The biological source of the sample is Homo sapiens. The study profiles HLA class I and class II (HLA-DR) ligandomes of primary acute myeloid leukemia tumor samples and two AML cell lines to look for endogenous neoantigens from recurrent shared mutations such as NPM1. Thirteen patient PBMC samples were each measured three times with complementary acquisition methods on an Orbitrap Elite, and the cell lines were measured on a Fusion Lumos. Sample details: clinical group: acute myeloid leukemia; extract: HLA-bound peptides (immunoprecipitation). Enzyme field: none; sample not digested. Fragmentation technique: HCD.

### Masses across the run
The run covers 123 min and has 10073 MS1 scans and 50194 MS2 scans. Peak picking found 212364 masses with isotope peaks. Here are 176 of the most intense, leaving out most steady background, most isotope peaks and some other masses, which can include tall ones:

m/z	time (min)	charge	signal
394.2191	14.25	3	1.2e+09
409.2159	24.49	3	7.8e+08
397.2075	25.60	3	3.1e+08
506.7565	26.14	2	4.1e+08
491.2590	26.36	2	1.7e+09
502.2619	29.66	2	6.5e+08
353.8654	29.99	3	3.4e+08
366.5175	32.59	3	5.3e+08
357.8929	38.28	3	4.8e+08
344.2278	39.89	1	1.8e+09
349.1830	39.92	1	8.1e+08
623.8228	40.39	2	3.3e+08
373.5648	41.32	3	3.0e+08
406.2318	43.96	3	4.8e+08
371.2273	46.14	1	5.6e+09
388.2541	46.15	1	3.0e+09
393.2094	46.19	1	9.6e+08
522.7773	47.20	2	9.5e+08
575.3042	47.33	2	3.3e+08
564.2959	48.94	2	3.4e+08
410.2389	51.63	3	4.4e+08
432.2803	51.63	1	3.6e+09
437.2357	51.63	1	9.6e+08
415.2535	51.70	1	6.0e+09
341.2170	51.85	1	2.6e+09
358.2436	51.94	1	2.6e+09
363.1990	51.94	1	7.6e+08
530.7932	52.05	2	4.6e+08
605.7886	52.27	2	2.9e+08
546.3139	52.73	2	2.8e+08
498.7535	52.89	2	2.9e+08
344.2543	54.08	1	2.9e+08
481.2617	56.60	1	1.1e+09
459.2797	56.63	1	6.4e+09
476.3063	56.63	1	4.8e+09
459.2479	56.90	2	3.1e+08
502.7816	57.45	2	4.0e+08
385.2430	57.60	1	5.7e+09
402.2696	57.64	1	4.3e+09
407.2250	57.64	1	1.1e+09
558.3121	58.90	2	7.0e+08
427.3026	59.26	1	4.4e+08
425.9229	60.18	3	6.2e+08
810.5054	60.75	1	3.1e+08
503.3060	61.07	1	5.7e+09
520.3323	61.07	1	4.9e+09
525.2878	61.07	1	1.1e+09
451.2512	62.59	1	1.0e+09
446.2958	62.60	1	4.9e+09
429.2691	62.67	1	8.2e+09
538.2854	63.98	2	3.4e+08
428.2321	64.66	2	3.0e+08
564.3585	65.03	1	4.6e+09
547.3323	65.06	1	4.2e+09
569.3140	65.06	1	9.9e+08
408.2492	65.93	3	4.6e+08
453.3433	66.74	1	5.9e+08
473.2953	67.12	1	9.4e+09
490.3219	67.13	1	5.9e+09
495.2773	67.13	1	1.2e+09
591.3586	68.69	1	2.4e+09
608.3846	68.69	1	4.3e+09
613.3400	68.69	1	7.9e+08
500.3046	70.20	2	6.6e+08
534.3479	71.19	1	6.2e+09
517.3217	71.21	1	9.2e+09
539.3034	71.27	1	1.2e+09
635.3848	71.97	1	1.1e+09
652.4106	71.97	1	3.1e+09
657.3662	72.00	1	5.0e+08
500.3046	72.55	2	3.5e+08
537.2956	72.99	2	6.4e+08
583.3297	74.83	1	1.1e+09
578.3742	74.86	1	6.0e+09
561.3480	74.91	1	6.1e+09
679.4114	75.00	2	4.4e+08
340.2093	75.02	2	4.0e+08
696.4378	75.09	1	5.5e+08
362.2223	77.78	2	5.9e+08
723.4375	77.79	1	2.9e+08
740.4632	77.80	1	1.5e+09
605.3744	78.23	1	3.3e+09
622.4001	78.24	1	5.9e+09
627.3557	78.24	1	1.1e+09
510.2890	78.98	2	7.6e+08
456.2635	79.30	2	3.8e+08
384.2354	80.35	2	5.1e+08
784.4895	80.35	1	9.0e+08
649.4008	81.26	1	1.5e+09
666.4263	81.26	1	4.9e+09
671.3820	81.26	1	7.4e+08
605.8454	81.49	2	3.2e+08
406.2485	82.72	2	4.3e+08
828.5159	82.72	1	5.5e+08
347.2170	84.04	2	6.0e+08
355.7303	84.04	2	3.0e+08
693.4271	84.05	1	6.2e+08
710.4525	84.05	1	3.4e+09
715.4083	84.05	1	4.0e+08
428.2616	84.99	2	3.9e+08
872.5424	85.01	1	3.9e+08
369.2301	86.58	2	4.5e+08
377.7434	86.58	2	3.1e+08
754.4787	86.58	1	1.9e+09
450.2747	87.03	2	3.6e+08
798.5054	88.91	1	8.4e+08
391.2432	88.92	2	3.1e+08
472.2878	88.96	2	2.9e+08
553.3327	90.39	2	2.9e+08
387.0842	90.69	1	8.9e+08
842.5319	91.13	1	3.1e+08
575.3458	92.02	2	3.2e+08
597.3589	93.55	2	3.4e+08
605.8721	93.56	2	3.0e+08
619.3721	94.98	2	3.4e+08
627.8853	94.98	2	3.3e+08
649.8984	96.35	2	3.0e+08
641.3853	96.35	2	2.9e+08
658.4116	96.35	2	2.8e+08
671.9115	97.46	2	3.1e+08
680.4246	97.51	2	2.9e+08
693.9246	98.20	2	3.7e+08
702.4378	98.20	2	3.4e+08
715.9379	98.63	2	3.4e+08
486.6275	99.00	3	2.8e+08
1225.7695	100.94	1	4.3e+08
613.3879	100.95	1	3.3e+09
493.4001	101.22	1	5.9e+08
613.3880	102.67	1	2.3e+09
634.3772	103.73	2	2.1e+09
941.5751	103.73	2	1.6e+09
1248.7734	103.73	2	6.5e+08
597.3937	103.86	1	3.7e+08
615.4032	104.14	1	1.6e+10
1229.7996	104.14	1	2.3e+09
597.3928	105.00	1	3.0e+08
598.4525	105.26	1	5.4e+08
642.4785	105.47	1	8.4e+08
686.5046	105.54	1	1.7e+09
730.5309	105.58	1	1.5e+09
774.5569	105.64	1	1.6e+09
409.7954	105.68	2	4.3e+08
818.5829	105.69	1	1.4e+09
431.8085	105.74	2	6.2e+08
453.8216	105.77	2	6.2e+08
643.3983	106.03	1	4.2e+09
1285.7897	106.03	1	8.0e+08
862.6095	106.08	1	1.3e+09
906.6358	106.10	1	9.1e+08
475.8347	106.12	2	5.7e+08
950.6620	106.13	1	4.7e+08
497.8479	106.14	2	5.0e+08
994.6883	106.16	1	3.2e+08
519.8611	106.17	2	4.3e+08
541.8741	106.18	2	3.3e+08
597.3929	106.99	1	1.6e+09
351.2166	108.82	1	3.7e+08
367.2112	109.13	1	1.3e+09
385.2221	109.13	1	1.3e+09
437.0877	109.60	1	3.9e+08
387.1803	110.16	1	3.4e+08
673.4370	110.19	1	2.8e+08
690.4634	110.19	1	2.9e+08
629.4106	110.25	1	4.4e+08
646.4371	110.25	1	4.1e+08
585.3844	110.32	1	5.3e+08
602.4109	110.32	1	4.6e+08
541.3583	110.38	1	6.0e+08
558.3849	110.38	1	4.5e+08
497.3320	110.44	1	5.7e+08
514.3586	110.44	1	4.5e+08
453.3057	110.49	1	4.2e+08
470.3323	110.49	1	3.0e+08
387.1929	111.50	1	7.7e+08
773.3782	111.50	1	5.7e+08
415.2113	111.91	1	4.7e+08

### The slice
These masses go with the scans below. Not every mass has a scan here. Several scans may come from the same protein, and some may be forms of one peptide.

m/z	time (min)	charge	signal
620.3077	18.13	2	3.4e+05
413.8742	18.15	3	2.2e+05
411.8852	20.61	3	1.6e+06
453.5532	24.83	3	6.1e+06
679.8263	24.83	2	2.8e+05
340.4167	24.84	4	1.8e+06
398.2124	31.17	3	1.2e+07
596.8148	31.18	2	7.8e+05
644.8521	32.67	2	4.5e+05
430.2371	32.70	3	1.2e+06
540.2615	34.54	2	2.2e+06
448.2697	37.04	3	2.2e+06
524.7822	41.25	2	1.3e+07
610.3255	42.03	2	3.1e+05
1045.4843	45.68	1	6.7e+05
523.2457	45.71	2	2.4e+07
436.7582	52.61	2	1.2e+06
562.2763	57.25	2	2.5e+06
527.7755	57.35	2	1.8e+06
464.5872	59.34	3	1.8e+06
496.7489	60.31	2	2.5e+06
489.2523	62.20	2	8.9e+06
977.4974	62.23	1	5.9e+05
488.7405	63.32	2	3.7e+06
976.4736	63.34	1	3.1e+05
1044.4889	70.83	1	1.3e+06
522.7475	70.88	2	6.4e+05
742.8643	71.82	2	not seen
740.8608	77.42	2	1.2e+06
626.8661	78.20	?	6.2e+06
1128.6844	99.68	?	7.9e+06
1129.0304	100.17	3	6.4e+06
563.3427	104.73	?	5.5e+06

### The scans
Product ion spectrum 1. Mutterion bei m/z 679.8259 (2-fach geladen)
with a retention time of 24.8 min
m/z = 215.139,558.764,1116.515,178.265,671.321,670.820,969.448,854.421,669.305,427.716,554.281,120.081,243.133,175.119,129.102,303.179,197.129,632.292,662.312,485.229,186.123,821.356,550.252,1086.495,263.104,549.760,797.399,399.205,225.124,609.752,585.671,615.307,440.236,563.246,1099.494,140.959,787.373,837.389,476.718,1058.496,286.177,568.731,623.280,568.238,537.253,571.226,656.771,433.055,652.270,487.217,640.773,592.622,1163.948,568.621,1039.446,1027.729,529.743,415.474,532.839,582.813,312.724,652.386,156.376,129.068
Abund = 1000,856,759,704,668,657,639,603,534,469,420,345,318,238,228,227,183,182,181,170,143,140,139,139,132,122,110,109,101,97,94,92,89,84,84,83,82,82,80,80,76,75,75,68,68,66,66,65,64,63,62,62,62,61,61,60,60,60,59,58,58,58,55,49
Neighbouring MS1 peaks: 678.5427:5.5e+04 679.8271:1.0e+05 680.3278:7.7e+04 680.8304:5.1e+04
Call: EIFDGKDNHQR
How sure: 99%
Peak annotations: 120.081 imm F, 175.119 y(1), 186.123 internal-GK, 215.139 a(2), 225.124 b(2)-H2O, 243.133 b(2), 263.104 internal-FD, 303.179 y(2), 399.205 y(6)^2, 427.716 y(7)^2, 440.236 y(3), 476.718 y(8)-NH3^2, 485.229 y(8)^2, 487.217 b(4)-H2O, 537.253 y(4)-NH3, 549.760 y(9)-H2O^2, 550.252 y(9)-NH3^2, 554.281 y(4), 558.764 y(9)^2, 615.307 y(10)^2, 669.305 y(5), 670.820 precursor-H2O^2, 671.321 precursor-NH3^2, 787.373 b(7)-H2O, 797.399 y(6), 837.389 y(7)-NH3, 854.421 y(7), 969.448 y(8), 1039.446 b(9)-NH3, 1099.494 y(9)-NH3, 1116.515 y(9)

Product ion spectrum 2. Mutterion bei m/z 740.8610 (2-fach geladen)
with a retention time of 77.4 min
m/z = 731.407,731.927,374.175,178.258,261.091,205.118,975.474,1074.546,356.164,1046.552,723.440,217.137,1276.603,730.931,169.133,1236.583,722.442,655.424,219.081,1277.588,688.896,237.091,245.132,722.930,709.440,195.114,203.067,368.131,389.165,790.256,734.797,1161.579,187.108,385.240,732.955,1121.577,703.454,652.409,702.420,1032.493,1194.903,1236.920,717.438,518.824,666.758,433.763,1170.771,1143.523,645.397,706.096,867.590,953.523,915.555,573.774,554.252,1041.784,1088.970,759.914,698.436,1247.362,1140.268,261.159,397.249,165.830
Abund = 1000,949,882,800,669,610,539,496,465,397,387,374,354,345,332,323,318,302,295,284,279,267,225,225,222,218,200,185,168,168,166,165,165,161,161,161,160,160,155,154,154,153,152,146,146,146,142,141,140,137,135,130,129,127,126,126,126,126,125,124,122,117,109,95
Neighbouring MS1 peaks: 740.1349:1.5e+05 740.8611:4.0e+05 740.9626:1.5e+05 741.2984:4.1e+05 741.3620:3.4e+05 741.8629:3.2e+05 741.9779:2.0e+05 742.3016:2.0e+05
Call: LMDMRLSQVSDSV
How sure: 99%
Peak annotations: 187.108 y(2)-H2O, 205.118 y(2), 217.137 a(2), 245.132 b(2), 389.165 y(4)-H2O, 975.474 b(8), 1046.552 a(9), 1074.546 b(9), 1121.577 y(10), 1161.579 b(10), 1236.583 y(11), 1276.603 b(11)

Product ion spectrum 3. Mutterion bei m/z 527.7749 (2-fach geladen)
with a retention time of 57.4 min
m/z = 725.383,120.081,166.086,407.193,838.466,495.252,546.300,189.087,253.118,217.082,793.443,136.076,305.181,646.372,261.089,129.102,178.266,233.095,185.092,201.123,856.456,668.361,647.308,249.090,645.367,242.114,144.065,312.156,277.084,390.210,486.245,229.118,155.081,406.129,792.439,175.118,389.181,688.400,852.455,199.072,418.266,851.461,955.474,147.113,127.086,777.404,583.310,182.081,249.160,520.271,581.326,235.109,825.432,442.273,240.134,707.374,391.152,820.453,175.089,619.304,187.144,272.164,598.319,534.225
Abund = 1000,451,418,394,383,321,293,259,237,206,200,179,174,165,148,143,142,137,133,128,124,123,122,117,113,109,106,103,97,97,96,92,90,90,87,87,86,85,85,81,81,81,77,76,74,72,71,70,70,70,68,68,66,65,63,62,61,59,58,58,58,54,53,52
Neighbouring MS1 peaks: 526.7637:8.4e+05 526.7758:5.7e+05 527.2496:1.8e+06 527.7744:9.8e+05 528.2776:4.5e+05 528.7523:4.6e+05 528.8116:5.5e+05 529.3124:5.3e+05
Call: DTIGSYIGTK
How sure: 99%
Peak annotations: 129.102 y(1)-H2O, 136.076 imm Y, 147.113 y(1), 189.087 a(2), 199.072 b(2)-H2O, 217.082 b(2), 305.181 y(3), 312.156 b(3)-H2O, 418.266 y(4), 581.326 y(5), 668.361 y(6), 707.374 y(7)-H2O, 725.383 y(7), 820.453 y(8)-H2O, 838.466 y(8)

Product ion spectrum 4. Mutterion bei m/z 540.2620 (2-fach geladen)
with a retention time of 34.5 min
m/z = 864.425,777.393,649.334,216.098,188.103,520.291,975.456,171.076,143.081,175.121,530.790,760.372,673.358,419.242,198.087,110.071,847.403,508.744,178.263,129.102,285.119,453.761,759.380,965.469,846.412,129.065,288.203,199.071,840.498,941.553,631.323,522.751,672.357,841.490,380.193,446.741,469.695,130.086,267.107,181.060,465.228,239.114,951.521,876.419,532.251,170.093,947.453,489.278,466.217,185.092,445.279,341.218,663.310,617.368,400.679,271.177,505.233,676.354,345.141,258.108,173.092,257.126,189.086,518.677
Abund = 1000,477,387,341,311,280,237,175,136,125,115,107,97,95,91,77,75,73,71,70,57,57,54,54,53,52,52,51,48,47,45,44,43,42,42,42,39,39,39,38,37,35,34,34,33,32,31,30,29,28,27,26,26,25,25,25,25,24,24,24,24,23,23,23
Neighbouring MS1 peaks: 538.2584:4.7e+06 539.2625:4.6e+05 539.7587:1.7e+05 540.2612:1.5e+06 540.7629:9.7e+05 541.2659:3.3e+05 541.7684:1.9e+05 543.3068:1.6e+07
Call: NTSQETMLR
How sure: 99%
Peak annotations: 171.076 internal-TS-H2O, 175.121 y(1), 188.103 a(2), 189.086 internal-TS, 198.087 b(2)-H2O, 199.071 b(2)-NH3, 216.098 b(2), 258.108 internal-QE, 271.177 y(2)-NH3, 285.119 b(3)-H2O, 288.203 y(2), 345.141 internal-SQE, 380.193 y(6)-H2O^2, 419.242 y(3), 520.291 y(4), 631.323 y(5)-H2O, 649.334 y(5), 759.380 y(6)-H2O, 760.372 y(6)-NH3, 777.393 y(6), 846.412 y(7)-H2O, 847.403 y(7)-NH3, 864.425 y(7), 947.453 y(8)-H2O, 965.469 y(8)

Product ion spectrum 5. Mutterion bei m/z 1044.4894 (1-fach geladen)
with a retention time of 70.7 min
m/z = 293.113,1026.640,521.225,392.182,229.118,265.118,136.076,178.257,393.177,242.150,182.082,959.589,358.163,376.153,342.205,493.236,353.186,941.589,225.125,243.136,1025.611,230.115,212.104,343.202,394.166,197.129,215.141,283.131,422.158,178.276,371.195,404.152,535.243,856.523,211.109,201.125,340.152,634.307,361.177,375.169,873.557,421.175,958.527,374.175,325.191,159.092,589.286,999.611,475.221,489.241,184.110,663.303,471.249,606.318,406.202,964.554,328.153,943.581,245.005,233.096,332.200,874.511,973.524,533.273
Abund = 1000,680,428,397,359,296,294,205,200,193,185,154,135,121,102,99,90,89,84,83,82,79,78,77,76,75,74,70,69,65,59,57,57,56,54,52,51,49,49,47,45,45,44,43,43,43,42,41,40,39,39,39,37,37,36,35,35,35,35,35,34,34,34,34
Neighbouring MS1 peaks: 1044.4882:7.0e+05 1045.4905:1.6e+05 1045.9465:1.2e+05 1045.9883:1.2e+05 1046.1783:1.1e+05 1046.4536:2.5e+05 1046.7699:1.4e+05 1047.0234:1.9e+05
Call: YEVEIQTY
How sure: 99%
Peak annotations: 136.076 imm Y, 182.082 y(1), 265.118 a(2), 283.131 y(2), 293.113 b(2), 340.152 internal-EVE-H2O, 342.205 internal-VEI, 358.163 internal-EVE, 371.195 internal-EIQ, 392.182 b(3), 393.177 y(3)-H2O, 471.249 internal-EVEI, 521.225 b(4), 606.318 a(5), 634.307 b(5)

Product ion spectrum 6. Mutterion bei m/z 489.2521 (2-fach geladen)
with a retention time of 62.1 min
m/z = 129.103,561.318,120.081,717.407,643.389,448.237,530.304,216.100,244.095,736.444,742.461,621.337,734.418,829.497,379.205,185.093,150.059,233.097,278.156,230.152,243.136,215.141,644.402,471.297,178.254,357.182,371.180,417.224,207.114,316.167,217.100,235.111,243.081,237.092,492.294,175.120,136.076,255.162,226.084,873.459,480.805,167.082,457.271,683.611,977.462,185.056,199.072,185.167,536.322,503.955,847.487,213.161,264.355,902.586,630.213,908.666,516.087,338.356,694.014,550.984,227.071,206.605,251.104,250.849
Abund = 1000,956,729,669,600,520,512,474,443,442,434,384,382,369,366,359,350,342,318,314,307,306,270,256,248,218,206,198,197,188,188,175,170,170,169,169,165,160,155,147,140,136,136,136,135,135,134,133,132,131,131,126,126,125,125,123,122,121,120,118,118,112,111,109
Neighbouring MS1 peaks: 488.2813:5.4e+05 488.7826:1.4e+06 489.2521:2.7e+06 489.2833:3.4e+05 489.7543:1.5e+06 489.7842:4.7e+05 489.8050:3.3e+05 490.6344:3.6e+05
Call: NELELTKM
How sure: 99%
Peak annotations: 150.059 y(1), 216.100 a(2), 226.084 b(2)-H2O, 227.071 b(2)-NH3, 244.095 b(2), 278.156 y(2), 357.182 b(3), 379.205 y(3), 492.294 y(4), 621.337 y(5), 717.407 y(6)-NH3, 734.418 y(6)

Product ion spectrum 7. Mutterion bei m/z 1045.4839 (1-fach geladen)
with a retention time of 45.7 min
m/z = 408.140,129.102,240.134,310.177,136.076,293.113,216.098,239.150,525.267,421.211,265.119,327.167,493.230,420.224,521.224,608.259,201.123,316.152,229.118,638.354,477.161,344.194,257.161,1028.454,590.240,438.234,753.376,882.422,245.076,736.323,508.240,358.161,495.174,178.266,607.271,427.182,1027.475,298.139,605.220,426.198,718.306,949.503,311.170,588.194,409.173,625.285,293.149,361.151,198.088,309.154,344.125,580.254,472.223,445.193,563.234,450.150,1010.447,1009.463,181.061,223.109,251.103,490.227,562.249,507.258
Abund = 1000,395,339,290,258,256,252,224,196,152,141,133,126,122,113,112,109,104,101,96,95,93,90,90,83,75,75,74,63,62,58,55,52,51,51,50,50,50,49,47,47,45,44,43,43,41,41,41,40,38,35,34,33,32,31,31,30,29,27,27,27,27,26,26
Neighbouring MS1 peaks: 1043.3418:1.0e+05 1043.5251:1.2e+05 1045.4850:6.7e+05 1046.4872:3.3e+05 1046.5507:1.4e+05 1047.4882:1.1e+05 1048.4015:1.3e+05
Call: YEDLSQKY
How sure: 99%
Peak annotations: 136.076 imm Y, 198.088 internal-SQ-H2O, 201.123 internal-LS, 216.098 internal-SQ, 229.118 internal-DL, 245.076 internal-ED, 257.161 internal-QK, 265.119 a(2), 293.113 b(2), 298.139 internal-DLS-H2O, 310.177 y(2), 316.152 internal-DLS, 344.194 internal-SQK, 358.161 internal-EDL, 408.140 b(3), 420.224 y(3)-H2O, 438.234 y(3), 445.193 internal-EDLS, 493.230 a(4), 507.258 y(4)-H2O, 508.240 y(4)-NH3, 521.224 b(4), 525.267 y(4), 590.240 b(5)-H2O, 608.259 b(5), 638.354 y(5), 718.306 b(6)-H2O, 736.323 b(6), 753.376 y(6), 882.422 y(7), 1027.475 precursor-H2O, 1028.454 precursor-NH3

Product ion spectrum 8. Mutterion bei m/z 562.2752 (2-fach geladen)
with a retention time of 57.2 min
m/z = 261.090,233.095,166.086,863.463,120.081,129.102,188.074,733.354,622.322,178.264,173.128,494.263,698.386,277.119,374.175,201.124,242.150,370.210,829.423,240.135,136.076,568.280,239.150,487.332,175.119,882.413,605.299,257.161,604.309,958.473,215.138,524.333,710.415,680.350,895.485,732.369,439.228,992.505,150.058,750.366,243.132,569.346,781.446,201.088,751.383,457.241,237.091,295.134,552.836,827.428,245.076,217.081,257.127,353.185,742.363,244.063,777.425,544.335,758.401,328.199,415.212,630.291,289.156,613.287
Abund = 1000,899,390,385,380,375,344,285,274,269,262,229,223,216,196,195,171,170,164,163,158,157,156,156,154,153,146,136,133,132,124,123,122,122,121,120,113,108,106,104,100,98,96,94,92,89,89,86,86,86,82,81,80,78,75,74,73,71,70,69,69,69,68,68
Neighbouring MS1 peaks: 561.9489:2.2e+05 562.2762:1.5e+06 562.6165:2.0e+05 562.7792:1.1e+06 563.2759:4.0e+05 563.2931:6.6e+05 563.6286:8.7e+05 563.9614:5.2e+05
Call: MELQQKAEF
How sure: 99%
Peak annotations: 120.081 imm F, 166.086 y(1), 201.088 internal-AE, 215.138 internal-EL-CO, 233.095 a(2), 242.150 internal-LQ, 243.132 internal-EL, 257.127 internal-QQ, 257.161 internal-QK, 261.090 b(2), 277.119 y(2)-H2O, 295.134 y(2), 328.199 internal-QKA, 370.210 internal-LQQ, 374.175 b(3), 415.212 b(7)^2, 457.241 internal-QKAE, 494.263 y(4), 604.309 y(5)-H2O, 605.299 y(5)-NH3, 622.322 y(5), 630.291 b(5), 732.369 y(6)-H2O, 733.354 y(6)-NH3, 750.366 y(6), 829.423 b(7), 863.463 y(7), 958.473 b(8), 992.505 y(8)

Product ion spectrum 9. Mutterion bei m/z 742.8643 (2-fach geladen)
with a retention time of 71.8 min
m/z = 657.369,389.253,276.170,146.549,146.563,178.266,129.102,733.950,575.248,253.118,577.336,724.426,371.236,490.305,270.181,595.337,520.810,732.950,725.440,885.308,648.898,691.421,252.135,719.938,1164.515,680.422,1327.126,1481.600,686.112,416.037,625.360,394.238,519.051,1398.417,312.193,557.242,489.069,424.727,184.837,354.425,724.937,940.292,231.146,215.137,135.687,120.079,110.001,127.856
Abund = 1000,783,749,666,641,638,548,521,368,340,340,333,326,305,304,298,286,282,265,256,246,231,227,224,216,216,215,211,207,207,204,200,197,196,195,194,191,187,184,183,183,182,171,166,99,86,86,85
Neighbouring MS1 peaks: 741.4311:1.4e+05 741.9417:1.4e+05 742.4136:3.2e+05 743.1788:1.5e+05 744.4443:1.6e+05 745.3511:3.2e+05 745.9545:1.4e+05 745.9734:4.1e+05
Call: not identified

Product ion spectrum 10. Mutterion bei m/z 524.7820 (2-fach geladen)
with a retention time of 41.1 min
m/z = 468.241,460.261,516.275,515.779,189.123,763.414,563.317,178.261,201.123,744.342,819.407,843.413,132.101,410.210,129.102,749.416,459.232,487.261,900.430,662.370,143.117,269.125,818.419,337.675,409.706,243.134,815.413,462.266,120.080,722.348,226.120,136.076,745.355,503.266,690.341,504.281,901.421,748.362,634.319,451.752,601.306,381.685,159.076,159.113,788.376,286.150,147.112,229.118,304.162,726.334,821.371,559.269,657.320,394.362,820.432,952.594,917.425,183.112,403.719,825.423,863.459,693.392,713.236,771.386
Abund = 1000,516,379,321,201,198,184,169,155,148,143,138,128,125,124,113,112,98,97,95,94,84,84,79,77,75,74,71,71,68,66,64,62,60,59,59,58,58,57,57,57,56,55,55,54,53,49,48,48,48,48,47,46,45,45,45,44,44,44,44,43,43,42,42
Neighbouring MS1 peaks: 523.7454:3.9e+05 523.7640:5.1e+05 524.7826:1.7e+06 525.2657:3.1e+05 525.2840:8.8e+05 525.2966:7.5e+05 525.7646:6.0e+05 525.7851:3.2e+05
Call: none found

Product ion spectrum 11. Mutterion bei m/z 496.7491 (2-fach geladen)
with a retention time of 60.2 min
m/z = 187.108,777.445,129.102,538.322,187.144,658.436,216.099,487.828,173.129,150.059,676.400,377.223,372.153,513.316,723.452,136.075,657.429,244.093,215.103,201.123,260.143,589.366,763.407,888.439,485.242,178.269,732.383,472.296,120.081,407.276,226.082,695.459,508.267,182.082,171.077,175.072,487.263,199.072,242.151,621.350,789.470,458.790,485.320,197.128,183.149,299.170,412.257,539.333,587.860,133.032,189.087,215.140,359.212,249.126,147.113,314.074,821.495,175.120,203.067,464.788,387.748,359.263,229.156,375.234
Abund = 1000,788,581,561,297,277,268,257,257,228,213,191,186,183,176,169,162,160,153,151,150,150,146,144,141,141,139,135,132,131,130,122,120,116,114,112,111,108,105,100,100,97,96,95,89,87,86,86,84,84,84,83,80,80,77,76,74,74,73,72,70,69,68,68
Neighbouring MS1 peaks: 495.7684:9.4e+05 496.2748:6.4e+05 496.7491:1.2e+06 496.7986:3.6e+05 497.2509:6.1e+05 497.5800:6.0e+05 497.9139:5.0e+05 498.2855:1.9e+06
Call: NEQLMKVM
How sure: 99%
Peak annotations: 150.059 y(1), 216.099 a(2), 226.082 b(2)-H2O, 244.093 b(2), 249.126 y(2), 359.212 y(3)-H2O, 372.153 b(3), 377.223 y(3), 485.242 b(4), 508.267 y(4), 621.350 y(5), 732.383 y(6)-NH3

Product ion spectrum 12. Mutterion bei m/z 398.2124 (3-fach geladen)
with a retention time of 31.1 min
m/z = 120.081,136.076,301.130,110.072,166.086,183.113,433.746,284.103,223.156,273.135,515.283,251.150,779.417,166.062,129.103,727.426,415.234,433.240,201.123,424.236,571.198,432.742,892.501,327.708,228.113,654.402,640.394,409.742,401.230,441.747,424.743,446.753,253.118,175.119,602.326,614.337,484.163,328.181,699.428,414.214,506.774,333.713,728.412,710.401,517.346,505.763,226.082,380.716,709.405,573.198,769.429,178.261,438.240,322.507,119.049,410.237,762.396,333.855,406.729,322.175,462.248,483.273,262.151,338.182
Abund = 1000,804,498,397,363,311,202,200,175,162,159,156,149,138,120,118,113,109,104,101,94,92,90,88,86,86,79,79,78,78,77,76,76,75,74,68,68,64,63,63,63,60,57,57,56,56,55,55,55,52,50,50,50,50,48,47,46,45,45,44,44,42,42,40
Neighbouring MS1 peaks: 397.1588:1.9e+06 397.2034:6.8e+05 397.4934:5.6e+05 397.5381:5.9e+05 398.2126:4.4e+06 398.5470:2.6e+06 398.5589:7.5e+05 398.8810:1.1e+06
Call: YHLKRNQSF
How sure: 99%
Peak annotations: 110.072 imm H, 120.081 imm F, 136.076 imm Y, 166.086 y(1), 223.156 internal-HL-CO, 251.150 internal-HL, 253.118 y(2), 273.135 a(2), 301.130 b(2), 406.729 b(6)^2, 414.214 b(3), 438.240 y(7)-NH3^2, 446.753 y(7)^2, 462.248 b(7)-NH3^2, 505.763 b(8)-NH3^2, 506.774 y(8)-NH3^2, 515.283 y(8)^2, 762.396 y(6)-NH3, 779.417 y(6), 892.501 y(7)

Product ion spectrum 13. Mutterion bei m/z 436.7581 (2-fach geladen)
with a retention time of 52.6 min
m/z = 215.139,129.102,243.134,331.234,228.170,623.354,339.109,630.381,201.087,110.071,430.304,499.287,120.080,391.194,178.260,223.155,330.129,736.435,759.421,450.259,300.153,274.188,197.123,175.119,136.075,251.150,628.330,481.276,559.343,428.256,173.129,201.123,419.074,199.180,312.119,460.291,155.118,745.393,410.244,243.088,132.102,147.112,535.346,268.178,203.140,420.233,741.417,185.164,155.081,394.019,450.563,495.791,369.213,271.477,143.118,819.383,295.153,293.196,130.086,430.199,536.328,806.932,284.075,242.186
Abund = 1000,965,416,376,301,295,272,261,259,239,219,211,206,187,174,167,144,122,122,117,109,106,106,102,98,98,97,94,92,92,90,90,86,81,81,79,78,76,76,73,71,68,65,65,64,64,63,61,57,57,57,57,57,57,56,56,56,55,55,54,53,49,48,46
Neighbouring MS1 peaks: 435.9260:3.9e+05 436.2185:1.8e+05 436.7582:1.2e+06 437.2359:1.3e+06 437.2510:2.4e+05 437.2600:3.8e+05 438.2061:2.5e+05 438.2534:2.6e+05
Call: LEAEVKAL
How sure: 99%
Peak annotations: 132.102 y(1), 203.140 y(2), 215.139 a(2), 243.134 b(2), 300.153 internal-AEV, 312.119 internal-EAE-H2O, 330.129 internal-EAE, 331.234 y(3), 430.304 y(4), 559.343 y(5), 630.381 y(6), 741.417 b(7), 759.421 y(7)

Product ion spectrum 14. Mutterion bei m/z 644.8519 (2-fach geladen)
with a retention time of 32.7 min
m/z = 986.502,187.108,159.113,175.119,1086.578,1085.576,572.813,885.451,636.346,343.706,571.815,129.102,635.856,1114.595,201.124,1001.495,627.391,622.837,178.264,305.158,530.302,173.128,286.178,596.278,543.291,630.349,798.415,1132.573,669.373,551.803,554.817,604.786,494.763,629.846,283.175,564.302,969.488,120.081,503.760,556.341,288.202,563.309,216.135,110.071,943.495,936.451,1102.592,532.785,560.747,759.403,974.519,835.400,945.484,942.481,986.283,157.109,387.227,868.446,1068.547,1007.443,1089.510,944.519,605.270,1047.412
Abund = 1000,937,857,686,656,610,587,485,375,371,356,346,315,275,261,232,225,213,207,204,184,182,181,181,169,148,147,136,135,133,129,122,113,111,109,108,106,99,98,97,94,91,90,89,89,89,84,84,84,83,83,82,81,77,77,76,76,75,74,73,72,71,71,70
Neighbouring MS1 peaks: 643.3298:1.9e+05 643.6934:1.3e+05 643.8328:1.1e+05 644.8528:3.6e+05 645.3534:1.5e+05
Call: SVVTSERNQLR
How sure: 99%
Peak annotations: 157.109 y(1)-H2O, 159.113 a(2), 173.128 internal-VT-CO, 175.119 y(1), 187.108 b(2), 201.124 internal-VT, 286.178 b(3), 288.202 y(2), 343.706 y(5)^2, 387.227 b(4), 530.302 y(4), 543.291 y(9)-NH3^2, 551.803 y(9)^2, 635.856 precursor-H2O^2, 636.346 precursor-NH3^2, 669.373 y(5)-NH3, 759.403 b(7), 798.415 y(6)-NH3, 885.451 y(7)-NH3, 986.502 y(8)-NH3, 1001.495 b(9), 1085.576 y(9)-NH3, 1086.578 y(9)-NH3 isotope, 1102.592 y(9), 1114.595 b(10)

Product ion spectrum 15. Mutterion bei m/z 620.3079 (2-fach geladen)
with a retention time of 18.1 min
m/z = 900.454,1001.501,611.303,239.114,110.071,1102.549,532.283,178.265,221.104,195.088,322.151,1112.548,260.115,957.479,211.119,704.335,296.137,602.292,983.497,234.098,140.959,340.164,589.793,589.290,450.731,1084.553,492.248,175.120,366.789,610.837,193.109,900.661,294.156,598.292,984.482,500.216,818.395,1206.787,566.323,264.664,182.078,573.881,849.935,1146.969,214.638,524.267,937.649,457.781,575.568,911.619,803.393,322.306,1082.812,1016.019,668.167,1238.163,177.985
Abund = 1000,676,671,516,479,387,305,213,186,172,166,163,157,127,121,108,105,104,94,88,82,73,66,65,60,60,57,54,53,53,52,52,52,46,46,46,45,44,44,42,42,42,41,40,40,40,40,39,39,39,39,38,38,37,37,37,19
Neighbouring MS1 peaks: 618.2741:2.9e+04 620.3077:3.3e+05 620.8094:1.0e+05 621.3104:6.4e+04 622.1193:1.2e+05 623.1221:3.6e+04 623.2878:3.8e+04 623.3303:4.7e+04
Call: HTTPVGDGAAGTR
How sure: 99%
Peak annotations: 110.071 imm H, 175.120 y(1), 211.119 a(2), 221.104 b(2)-H2O, 239.114 b(2), 322.151 b(3)-H2O, 340.164 b(3), 450.731 y(10)^2, 492.248 y(11)-H2O^2, 532.283 y(6), 611.303 precursor-H2O^2, 704.335 y(8), 803.393 y(9), 900.454 y(10), 983.497 y(11)-H2O, 984.482 y(11)-NH3, 1001.501 y(11), 1084.553 y(12)-H2O, 1102.549 y(12)

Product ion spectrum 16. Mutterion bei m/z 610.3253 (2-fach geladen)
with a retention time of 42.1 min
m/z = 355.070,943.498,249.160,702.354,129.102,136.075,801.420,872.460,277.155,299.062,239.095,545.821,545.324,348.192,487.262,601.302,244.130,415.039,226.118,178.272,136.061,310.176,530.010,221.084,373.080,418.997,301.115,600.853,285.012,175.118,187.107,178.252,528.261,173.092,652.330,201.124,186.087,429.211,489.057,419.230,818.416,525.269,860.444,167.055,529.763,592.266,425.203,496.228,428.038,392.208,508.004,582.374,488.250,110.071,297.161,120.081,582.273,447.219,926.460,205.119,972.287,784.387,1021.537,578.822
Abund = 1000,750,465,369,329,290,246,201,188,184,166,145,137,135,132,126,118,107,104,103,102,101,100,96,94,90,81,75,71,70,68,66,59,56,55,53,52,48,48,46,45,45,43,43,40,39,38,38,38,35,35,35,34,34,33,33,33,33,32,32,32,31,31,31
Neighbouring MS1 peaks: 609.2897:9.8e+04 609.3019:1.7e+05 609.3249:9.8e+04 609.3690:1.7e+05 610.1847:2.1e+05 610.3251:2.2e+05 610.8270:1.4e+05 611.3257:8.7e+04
Call: YIAAVTNPSQR
How sure: 99%
Peak annotations: 136.075 imm Y, 175.118 y(1), 201.124 internal-VT, 249.160 a(2), 277.155 b(2), 348.192 b(3), 392.208 y(7)-H2O^2, 419.230 b(4), 487.262 y(4), 601.302 y(5), 702.354 y(6), 801.420 y(7), 872.460 y(8), 943.498 y(9)

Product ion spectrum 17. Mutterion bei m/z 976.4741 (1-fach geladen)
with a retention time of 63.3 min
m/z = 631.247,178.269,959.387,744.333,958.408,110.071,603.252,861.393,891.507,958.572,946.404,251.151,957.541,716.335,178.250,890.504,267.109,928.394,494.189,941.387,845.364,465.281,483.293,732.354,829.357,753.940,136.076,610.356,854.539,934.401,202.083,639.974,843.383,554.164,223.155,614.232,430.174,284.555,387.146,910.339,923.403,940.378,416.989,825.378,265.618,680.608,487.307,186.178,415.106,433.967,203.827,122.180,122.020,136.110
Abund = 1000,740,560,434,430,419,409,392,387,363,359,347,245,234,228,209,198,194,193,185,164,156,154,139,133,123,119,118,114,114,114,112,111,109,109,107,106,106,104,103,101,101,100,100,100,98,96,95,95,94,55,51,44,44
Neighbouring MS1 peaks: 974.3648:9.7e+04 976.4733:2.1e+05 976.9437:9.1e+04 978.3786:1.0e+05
Call: NSYEHLTL
How sure: 95%
Peak annotations: 110.071 imm H, 136.076 imm Y, 202.083 b(2), 430.174 internal-YEH, 465.281 y(4)-H2O, 483.293 y(4), 494.189 b(4), 603.252 a(5), 631.247 b(5), 716.335 a(6), 744.333 b(6)

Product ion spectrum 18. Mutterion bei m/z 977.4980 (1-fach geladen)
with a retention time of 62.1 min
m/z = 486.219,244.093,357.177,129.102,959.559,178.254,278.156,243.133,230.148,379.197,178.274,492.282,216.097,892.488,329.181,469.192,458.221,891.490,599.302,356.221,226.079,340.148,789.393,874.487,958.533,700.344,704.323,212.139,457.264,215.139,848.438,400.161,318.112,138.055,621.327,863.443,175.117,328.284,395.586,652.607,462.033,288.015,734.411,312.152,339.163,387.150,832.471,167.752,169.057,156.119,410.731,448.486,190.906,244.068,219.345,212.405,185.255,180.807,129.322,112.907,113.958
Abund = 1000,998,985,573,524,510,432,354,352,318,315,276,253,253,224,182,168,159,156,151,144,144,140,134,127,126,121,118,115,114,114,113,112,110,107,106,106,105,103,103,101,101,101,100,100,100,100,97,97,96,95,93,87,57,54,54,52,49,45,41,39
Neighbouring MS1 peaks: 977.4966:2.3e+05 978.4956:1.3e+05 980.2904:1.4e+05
The same neutral mass as scan 6, at another charge and at about the same time. The peaks in common include scan 6's b(2), b(3), y(2), y(3), y(5) and y(6).
Call: NELELTKM
How sure: 99%
Peak annotations: 212.139 internal-TK-H2O, 215.139 internal-LT, 216.097 a(2), 230.148 internal-TK, 243.133 internal-EL, 244.093 b(2), 278.156 y(2), 329.181 a(3), 357.177 b(3), 379.197 y(3), 457.264 internal-LELT, 458.221 a(4), 469.192 b(4)-NH3, 486.219 b(4), 492.282 y(4), 599.302 b(5), 621.327 y(5), 700.344 b(6), 734.411 y(6), 863.443 y(7)

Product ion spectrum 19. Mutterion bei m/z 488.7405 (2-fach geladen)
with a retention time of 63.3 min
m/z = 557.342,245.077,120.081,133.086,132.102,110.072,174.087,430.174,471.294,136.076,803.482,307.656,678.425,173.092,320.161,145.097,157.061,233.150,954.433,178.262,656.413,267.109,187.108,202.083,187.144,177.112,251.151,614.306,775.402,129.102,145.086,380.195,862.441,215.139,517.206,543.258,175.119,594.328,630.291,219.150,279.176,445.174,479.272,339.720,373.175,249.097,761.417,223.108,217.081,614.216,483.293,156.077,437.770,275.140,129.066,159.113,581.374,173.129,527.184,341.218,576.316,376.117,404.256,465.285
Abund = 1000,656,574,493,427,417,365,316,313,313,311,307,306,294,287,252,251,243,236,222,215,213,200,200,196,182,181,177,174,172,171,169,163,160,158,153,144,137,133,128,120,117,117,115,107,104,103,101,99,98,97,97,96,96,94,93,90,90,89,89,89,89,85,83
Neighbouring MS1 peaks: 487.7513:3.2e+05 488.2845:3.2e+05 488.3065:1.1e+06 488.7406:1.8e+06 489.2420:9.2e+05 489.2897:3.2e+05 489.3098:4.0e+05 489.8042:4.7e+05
Call: NSYEHLTL
How sure: 99%
Peak annotations: 110.072 imm H, 132.102 y(1), 136.076 imm Y, 174.087 a(2), 202.083 b(2), 215.139 y(2)-H2O, 233.150 y(2), 380.195 internal-EHL, 430.174 internal-YEH, 465.285 y(4)-H2O, 483.293 y(4), 517.206 internal-SYEH, 543.258 internal-YEHL, 594.328 y(5)-H2O, 614.216 b(5)-NH3, 775.402 y(6), 862.441 y(7)

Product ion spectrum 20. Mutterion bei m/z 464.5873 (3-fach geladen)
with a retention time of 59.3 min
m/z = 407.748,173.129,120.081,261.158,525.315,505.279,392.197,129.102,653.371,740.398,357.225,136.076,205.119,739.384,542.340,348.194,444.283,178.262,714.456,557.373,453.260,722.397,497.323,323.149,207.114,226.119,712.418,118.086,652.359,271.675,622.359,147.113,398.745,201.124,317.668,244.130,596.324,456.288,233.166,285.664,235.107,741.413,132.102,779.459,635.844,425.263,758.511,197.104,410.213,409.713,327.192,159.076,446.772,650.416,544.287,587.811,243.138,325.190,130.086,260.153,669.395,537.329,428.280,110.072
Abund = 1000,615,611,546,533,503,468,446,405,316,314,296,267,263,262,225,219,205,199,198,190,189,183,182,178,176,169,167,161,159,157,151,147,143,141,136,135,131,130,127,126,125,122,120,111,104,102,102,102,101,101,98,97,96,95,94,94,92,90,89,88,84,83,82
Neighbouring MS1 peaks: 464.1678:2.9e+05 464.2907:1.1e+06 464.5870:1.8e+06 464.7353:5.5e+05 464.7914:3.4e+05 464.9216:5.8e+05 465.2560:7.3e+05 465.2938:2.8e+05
Call: SLRPAQSFLMNK
How sure: 99%
Peak annotations: 120.081 imm F, 129.102 y(1)-H2O, 130.086 y(1)-NH3, 147.113 y(1), 173.129 a(2), 201.124 b(2), 207.114 internal-SF-CO, 235.107 internal-SF, 244.130 y(2)-NH3, 261.158 y(2), 327.192 b(6)^2, 348.194 internal-SFL, 357.225 b(3), 392.197 y(3), 453.260 internal-RPAQ, 497.323 a(5), 505.279 y(4), 525.315 b(5), 587.811 y(10)-NH3^2, 596.324 y(10)^2, 652.359 y(5), 653.371 b(6), 722.397 b(7)-H2O, 739.384 y(6), 740.398 b(7)

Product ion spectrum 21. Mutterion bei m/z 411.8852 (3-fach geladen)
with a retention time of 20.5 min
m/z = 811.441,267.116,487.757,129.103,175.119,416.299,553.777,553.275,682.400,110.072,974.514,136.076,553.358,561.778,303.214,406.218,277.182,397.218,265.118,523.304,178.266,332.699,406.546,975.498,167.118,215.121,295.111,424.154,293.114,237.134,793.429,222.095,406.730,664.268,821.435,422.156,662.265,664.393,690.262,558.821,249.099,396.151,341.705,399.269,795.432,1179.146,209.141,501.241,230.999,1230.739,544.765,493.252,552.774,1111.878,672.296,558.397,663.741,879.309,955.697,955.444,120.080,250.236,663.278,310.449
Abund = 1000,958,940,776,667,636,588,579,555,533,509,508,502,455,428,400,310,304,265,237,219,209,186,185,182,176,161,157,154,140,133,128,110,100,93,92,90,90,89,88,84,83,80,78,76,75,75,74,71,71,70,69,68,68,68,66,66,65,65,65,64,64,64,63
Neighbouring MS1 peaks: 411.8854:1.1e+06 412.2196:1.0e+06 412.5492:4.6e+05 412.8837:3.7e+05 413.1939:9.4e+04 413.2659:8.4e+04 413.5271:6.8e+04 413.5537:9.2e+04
Call: KMYEEHLKR
How sure: 99%
Peak annotations: 110.072 imm H, 136.076 imm Y, 175.119 y(1), 265.118 internal-YE-CO, 267.116 internal-MY-CO, 277.182 y(4)^2, 293.114 internal-YE, 295.111 internal-MY, 303.214 y(2), 332.699 y(5)-H2O^2, 341.705 y(5)^2, 396.151 internal-EEH, 397.218 y(6)-H2O^2, 399.269 y(3)-NH3, 416.299 y(3), 422.156 internal-YEE, 424.154 internal-MYE, 487.757 y(7)^2, 544.765 y(8)-NH3^2, 553.275 y(8)^2, 553.358 y(4), 553.777 y(8)^2 isotope, 663.278 b(5)-H2O, 664.268 b(5)-NH3, 664.393 y(5)-H2O, 682.400 y(5), 793.429 y(6)-H2O, 811.441 y(6), 974.514 y(7)

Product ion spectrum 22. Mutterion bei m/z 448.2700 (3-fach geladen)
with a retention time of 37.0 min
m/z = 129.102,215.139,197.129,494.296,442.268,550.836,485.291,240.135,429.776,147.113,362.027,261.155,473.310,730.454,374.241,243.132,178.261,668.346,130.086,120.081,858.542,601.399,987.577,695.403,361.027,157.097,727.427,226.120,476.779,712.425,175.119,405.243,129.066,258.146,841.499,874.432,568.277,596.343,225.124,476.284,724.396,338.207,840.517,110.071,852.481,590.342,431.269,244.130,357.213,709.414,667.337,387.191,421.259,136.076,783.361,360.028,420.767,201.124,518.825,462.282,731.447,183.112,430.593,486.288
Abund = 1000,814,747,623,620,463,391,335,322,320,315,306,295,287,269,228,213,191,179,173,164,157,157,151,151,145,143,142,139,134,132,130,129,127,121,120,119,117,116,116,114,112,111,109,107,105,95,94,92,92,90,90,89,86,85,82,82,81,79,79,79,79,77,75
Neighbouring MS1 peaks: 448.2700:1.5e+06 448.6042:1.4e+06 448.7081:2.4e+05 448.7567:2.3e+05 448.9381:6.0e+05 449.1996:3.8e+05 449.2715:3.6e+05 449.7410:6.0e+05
Call: ELIEKEKVLNK
How sure: 99%
Peak annotations: 129.102 y(1)-H2O, 130.086 y(1)-NH3, 147.113 y(1), 215.139 a(2), 225.124 b(2)-H2O, 240.135 internal-EK-H2O, 243.132 b(2), 244.130 y(2)-NH3, 258.146 internal-EK, 261.155 y(2), 338.207 b(3)-H2O, 357.213 y(3)-NH3, 374.241 y(3), 420.767 y(7)-H2O^2, 421.259 y(7)-NH3^2, 429.776 y(7)^2, 442.268 precursor-H2O^3, 473.310 y(4), 476.284 b(8)-H2O^2, 476.779 b(8)-NH3^2, 485.291 b(8)^2, 494.296 y(8)^2, 550.836 y(9)^2, 590.342 b(10)-NH3^2, 601.399 y(5), 712.425 y(6)-H2O, 724.396 b(6)-H2O, 730.454 y(6), 840.517 y(7)-H2O, 841.499 y(7)-NH3, 852.481 b(7)-H2O, 858.542 y(7), 987.577 y(8)

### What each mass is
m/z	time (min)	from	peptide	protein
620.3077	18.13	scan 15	HTTPVGDGAAGTR	TMEM41B
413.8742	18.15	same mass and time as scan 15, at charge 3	HTTPVGDGAAGTR	TMEM41B
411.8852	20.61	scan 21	KMYEEHLKR	ERH
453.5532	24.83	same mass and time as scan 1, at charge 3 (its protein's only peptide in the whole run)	EIFDGKDNHQR	MYOM2 (rests on one peptide)
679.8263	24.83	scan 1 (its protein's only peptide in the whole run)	EIFDGKDNHQR	MYOM2 (rests on one peptide)
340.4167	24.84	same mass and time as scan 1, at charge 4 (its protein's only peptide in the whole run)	EIFDGKDNHQR	MYOM2 (rests on one peptide)
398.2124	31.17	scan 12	YHLKRNQSF	RPL27A
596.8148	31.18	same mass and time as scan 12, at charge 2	YHLKRNQSF	RPL27A
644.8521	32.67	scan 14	SVVTSERNQLR	CENPF
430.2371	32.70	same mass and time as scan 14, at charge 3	SVVTSERNQLR	CENPF
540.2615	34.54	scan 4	NTSQETMLR	CENPF
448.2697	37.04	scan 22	ELIEKEKVLNK	CENPF
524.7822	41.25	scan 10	not assigned	-
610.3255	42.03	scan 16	YIAAVTNPSQR	MYO1G
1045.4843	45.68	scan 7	YEDLSQKY	CENPF
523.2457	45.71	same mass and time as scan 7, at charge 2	YEDLSQKY	CENPF
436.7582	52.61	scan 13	LEAEVKAL	CENPF
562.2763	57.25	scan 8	MELQQKAEF	CENPF
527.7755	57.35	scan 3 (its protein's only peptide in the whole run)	DTIGSYIGTK	RC3H1 (rests on one peptide)
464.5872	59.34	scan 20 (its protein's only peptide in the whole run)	SLRPAQSFLMNK	EIF4G2 (rests on one peptide)
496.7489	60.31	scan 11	NEQLMKVM	CENPF
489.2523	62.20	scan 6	NELELTKM	CENPF
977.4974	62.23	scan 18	NELELTKM	CENPF
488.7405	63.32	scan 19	NSYEHLTL	CENPF
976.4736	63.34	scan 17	NSYEHLTL	CENPF
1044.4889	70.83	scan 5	YEVEIQTY	CENPF
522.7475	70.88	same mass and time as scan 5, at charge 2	YEVEIQTY	CENPF
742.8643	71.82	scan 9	not assigned	-
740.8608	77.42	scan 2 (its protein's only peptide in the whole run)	LMDMRLSQVSDSV	PRPF6 (rests on one peptide)
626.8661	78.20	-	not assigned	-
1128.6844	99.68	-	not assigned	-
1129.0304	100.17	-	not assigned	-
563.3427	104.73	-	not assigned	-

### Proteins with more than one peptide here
- Scans 4, 5, 6, 7, 8, 11, 13, 14, 17, 18, 19 and 22: 10 peptides of Centromere protein F (CENPF, P49454). These scans cover residues 181-188, 328-338, 530-538, 701-709, 1036-1043, 1153-1160, 1388-1395, 1954-1964, 2595-2602 and 2721-2728 of its 3114 residues.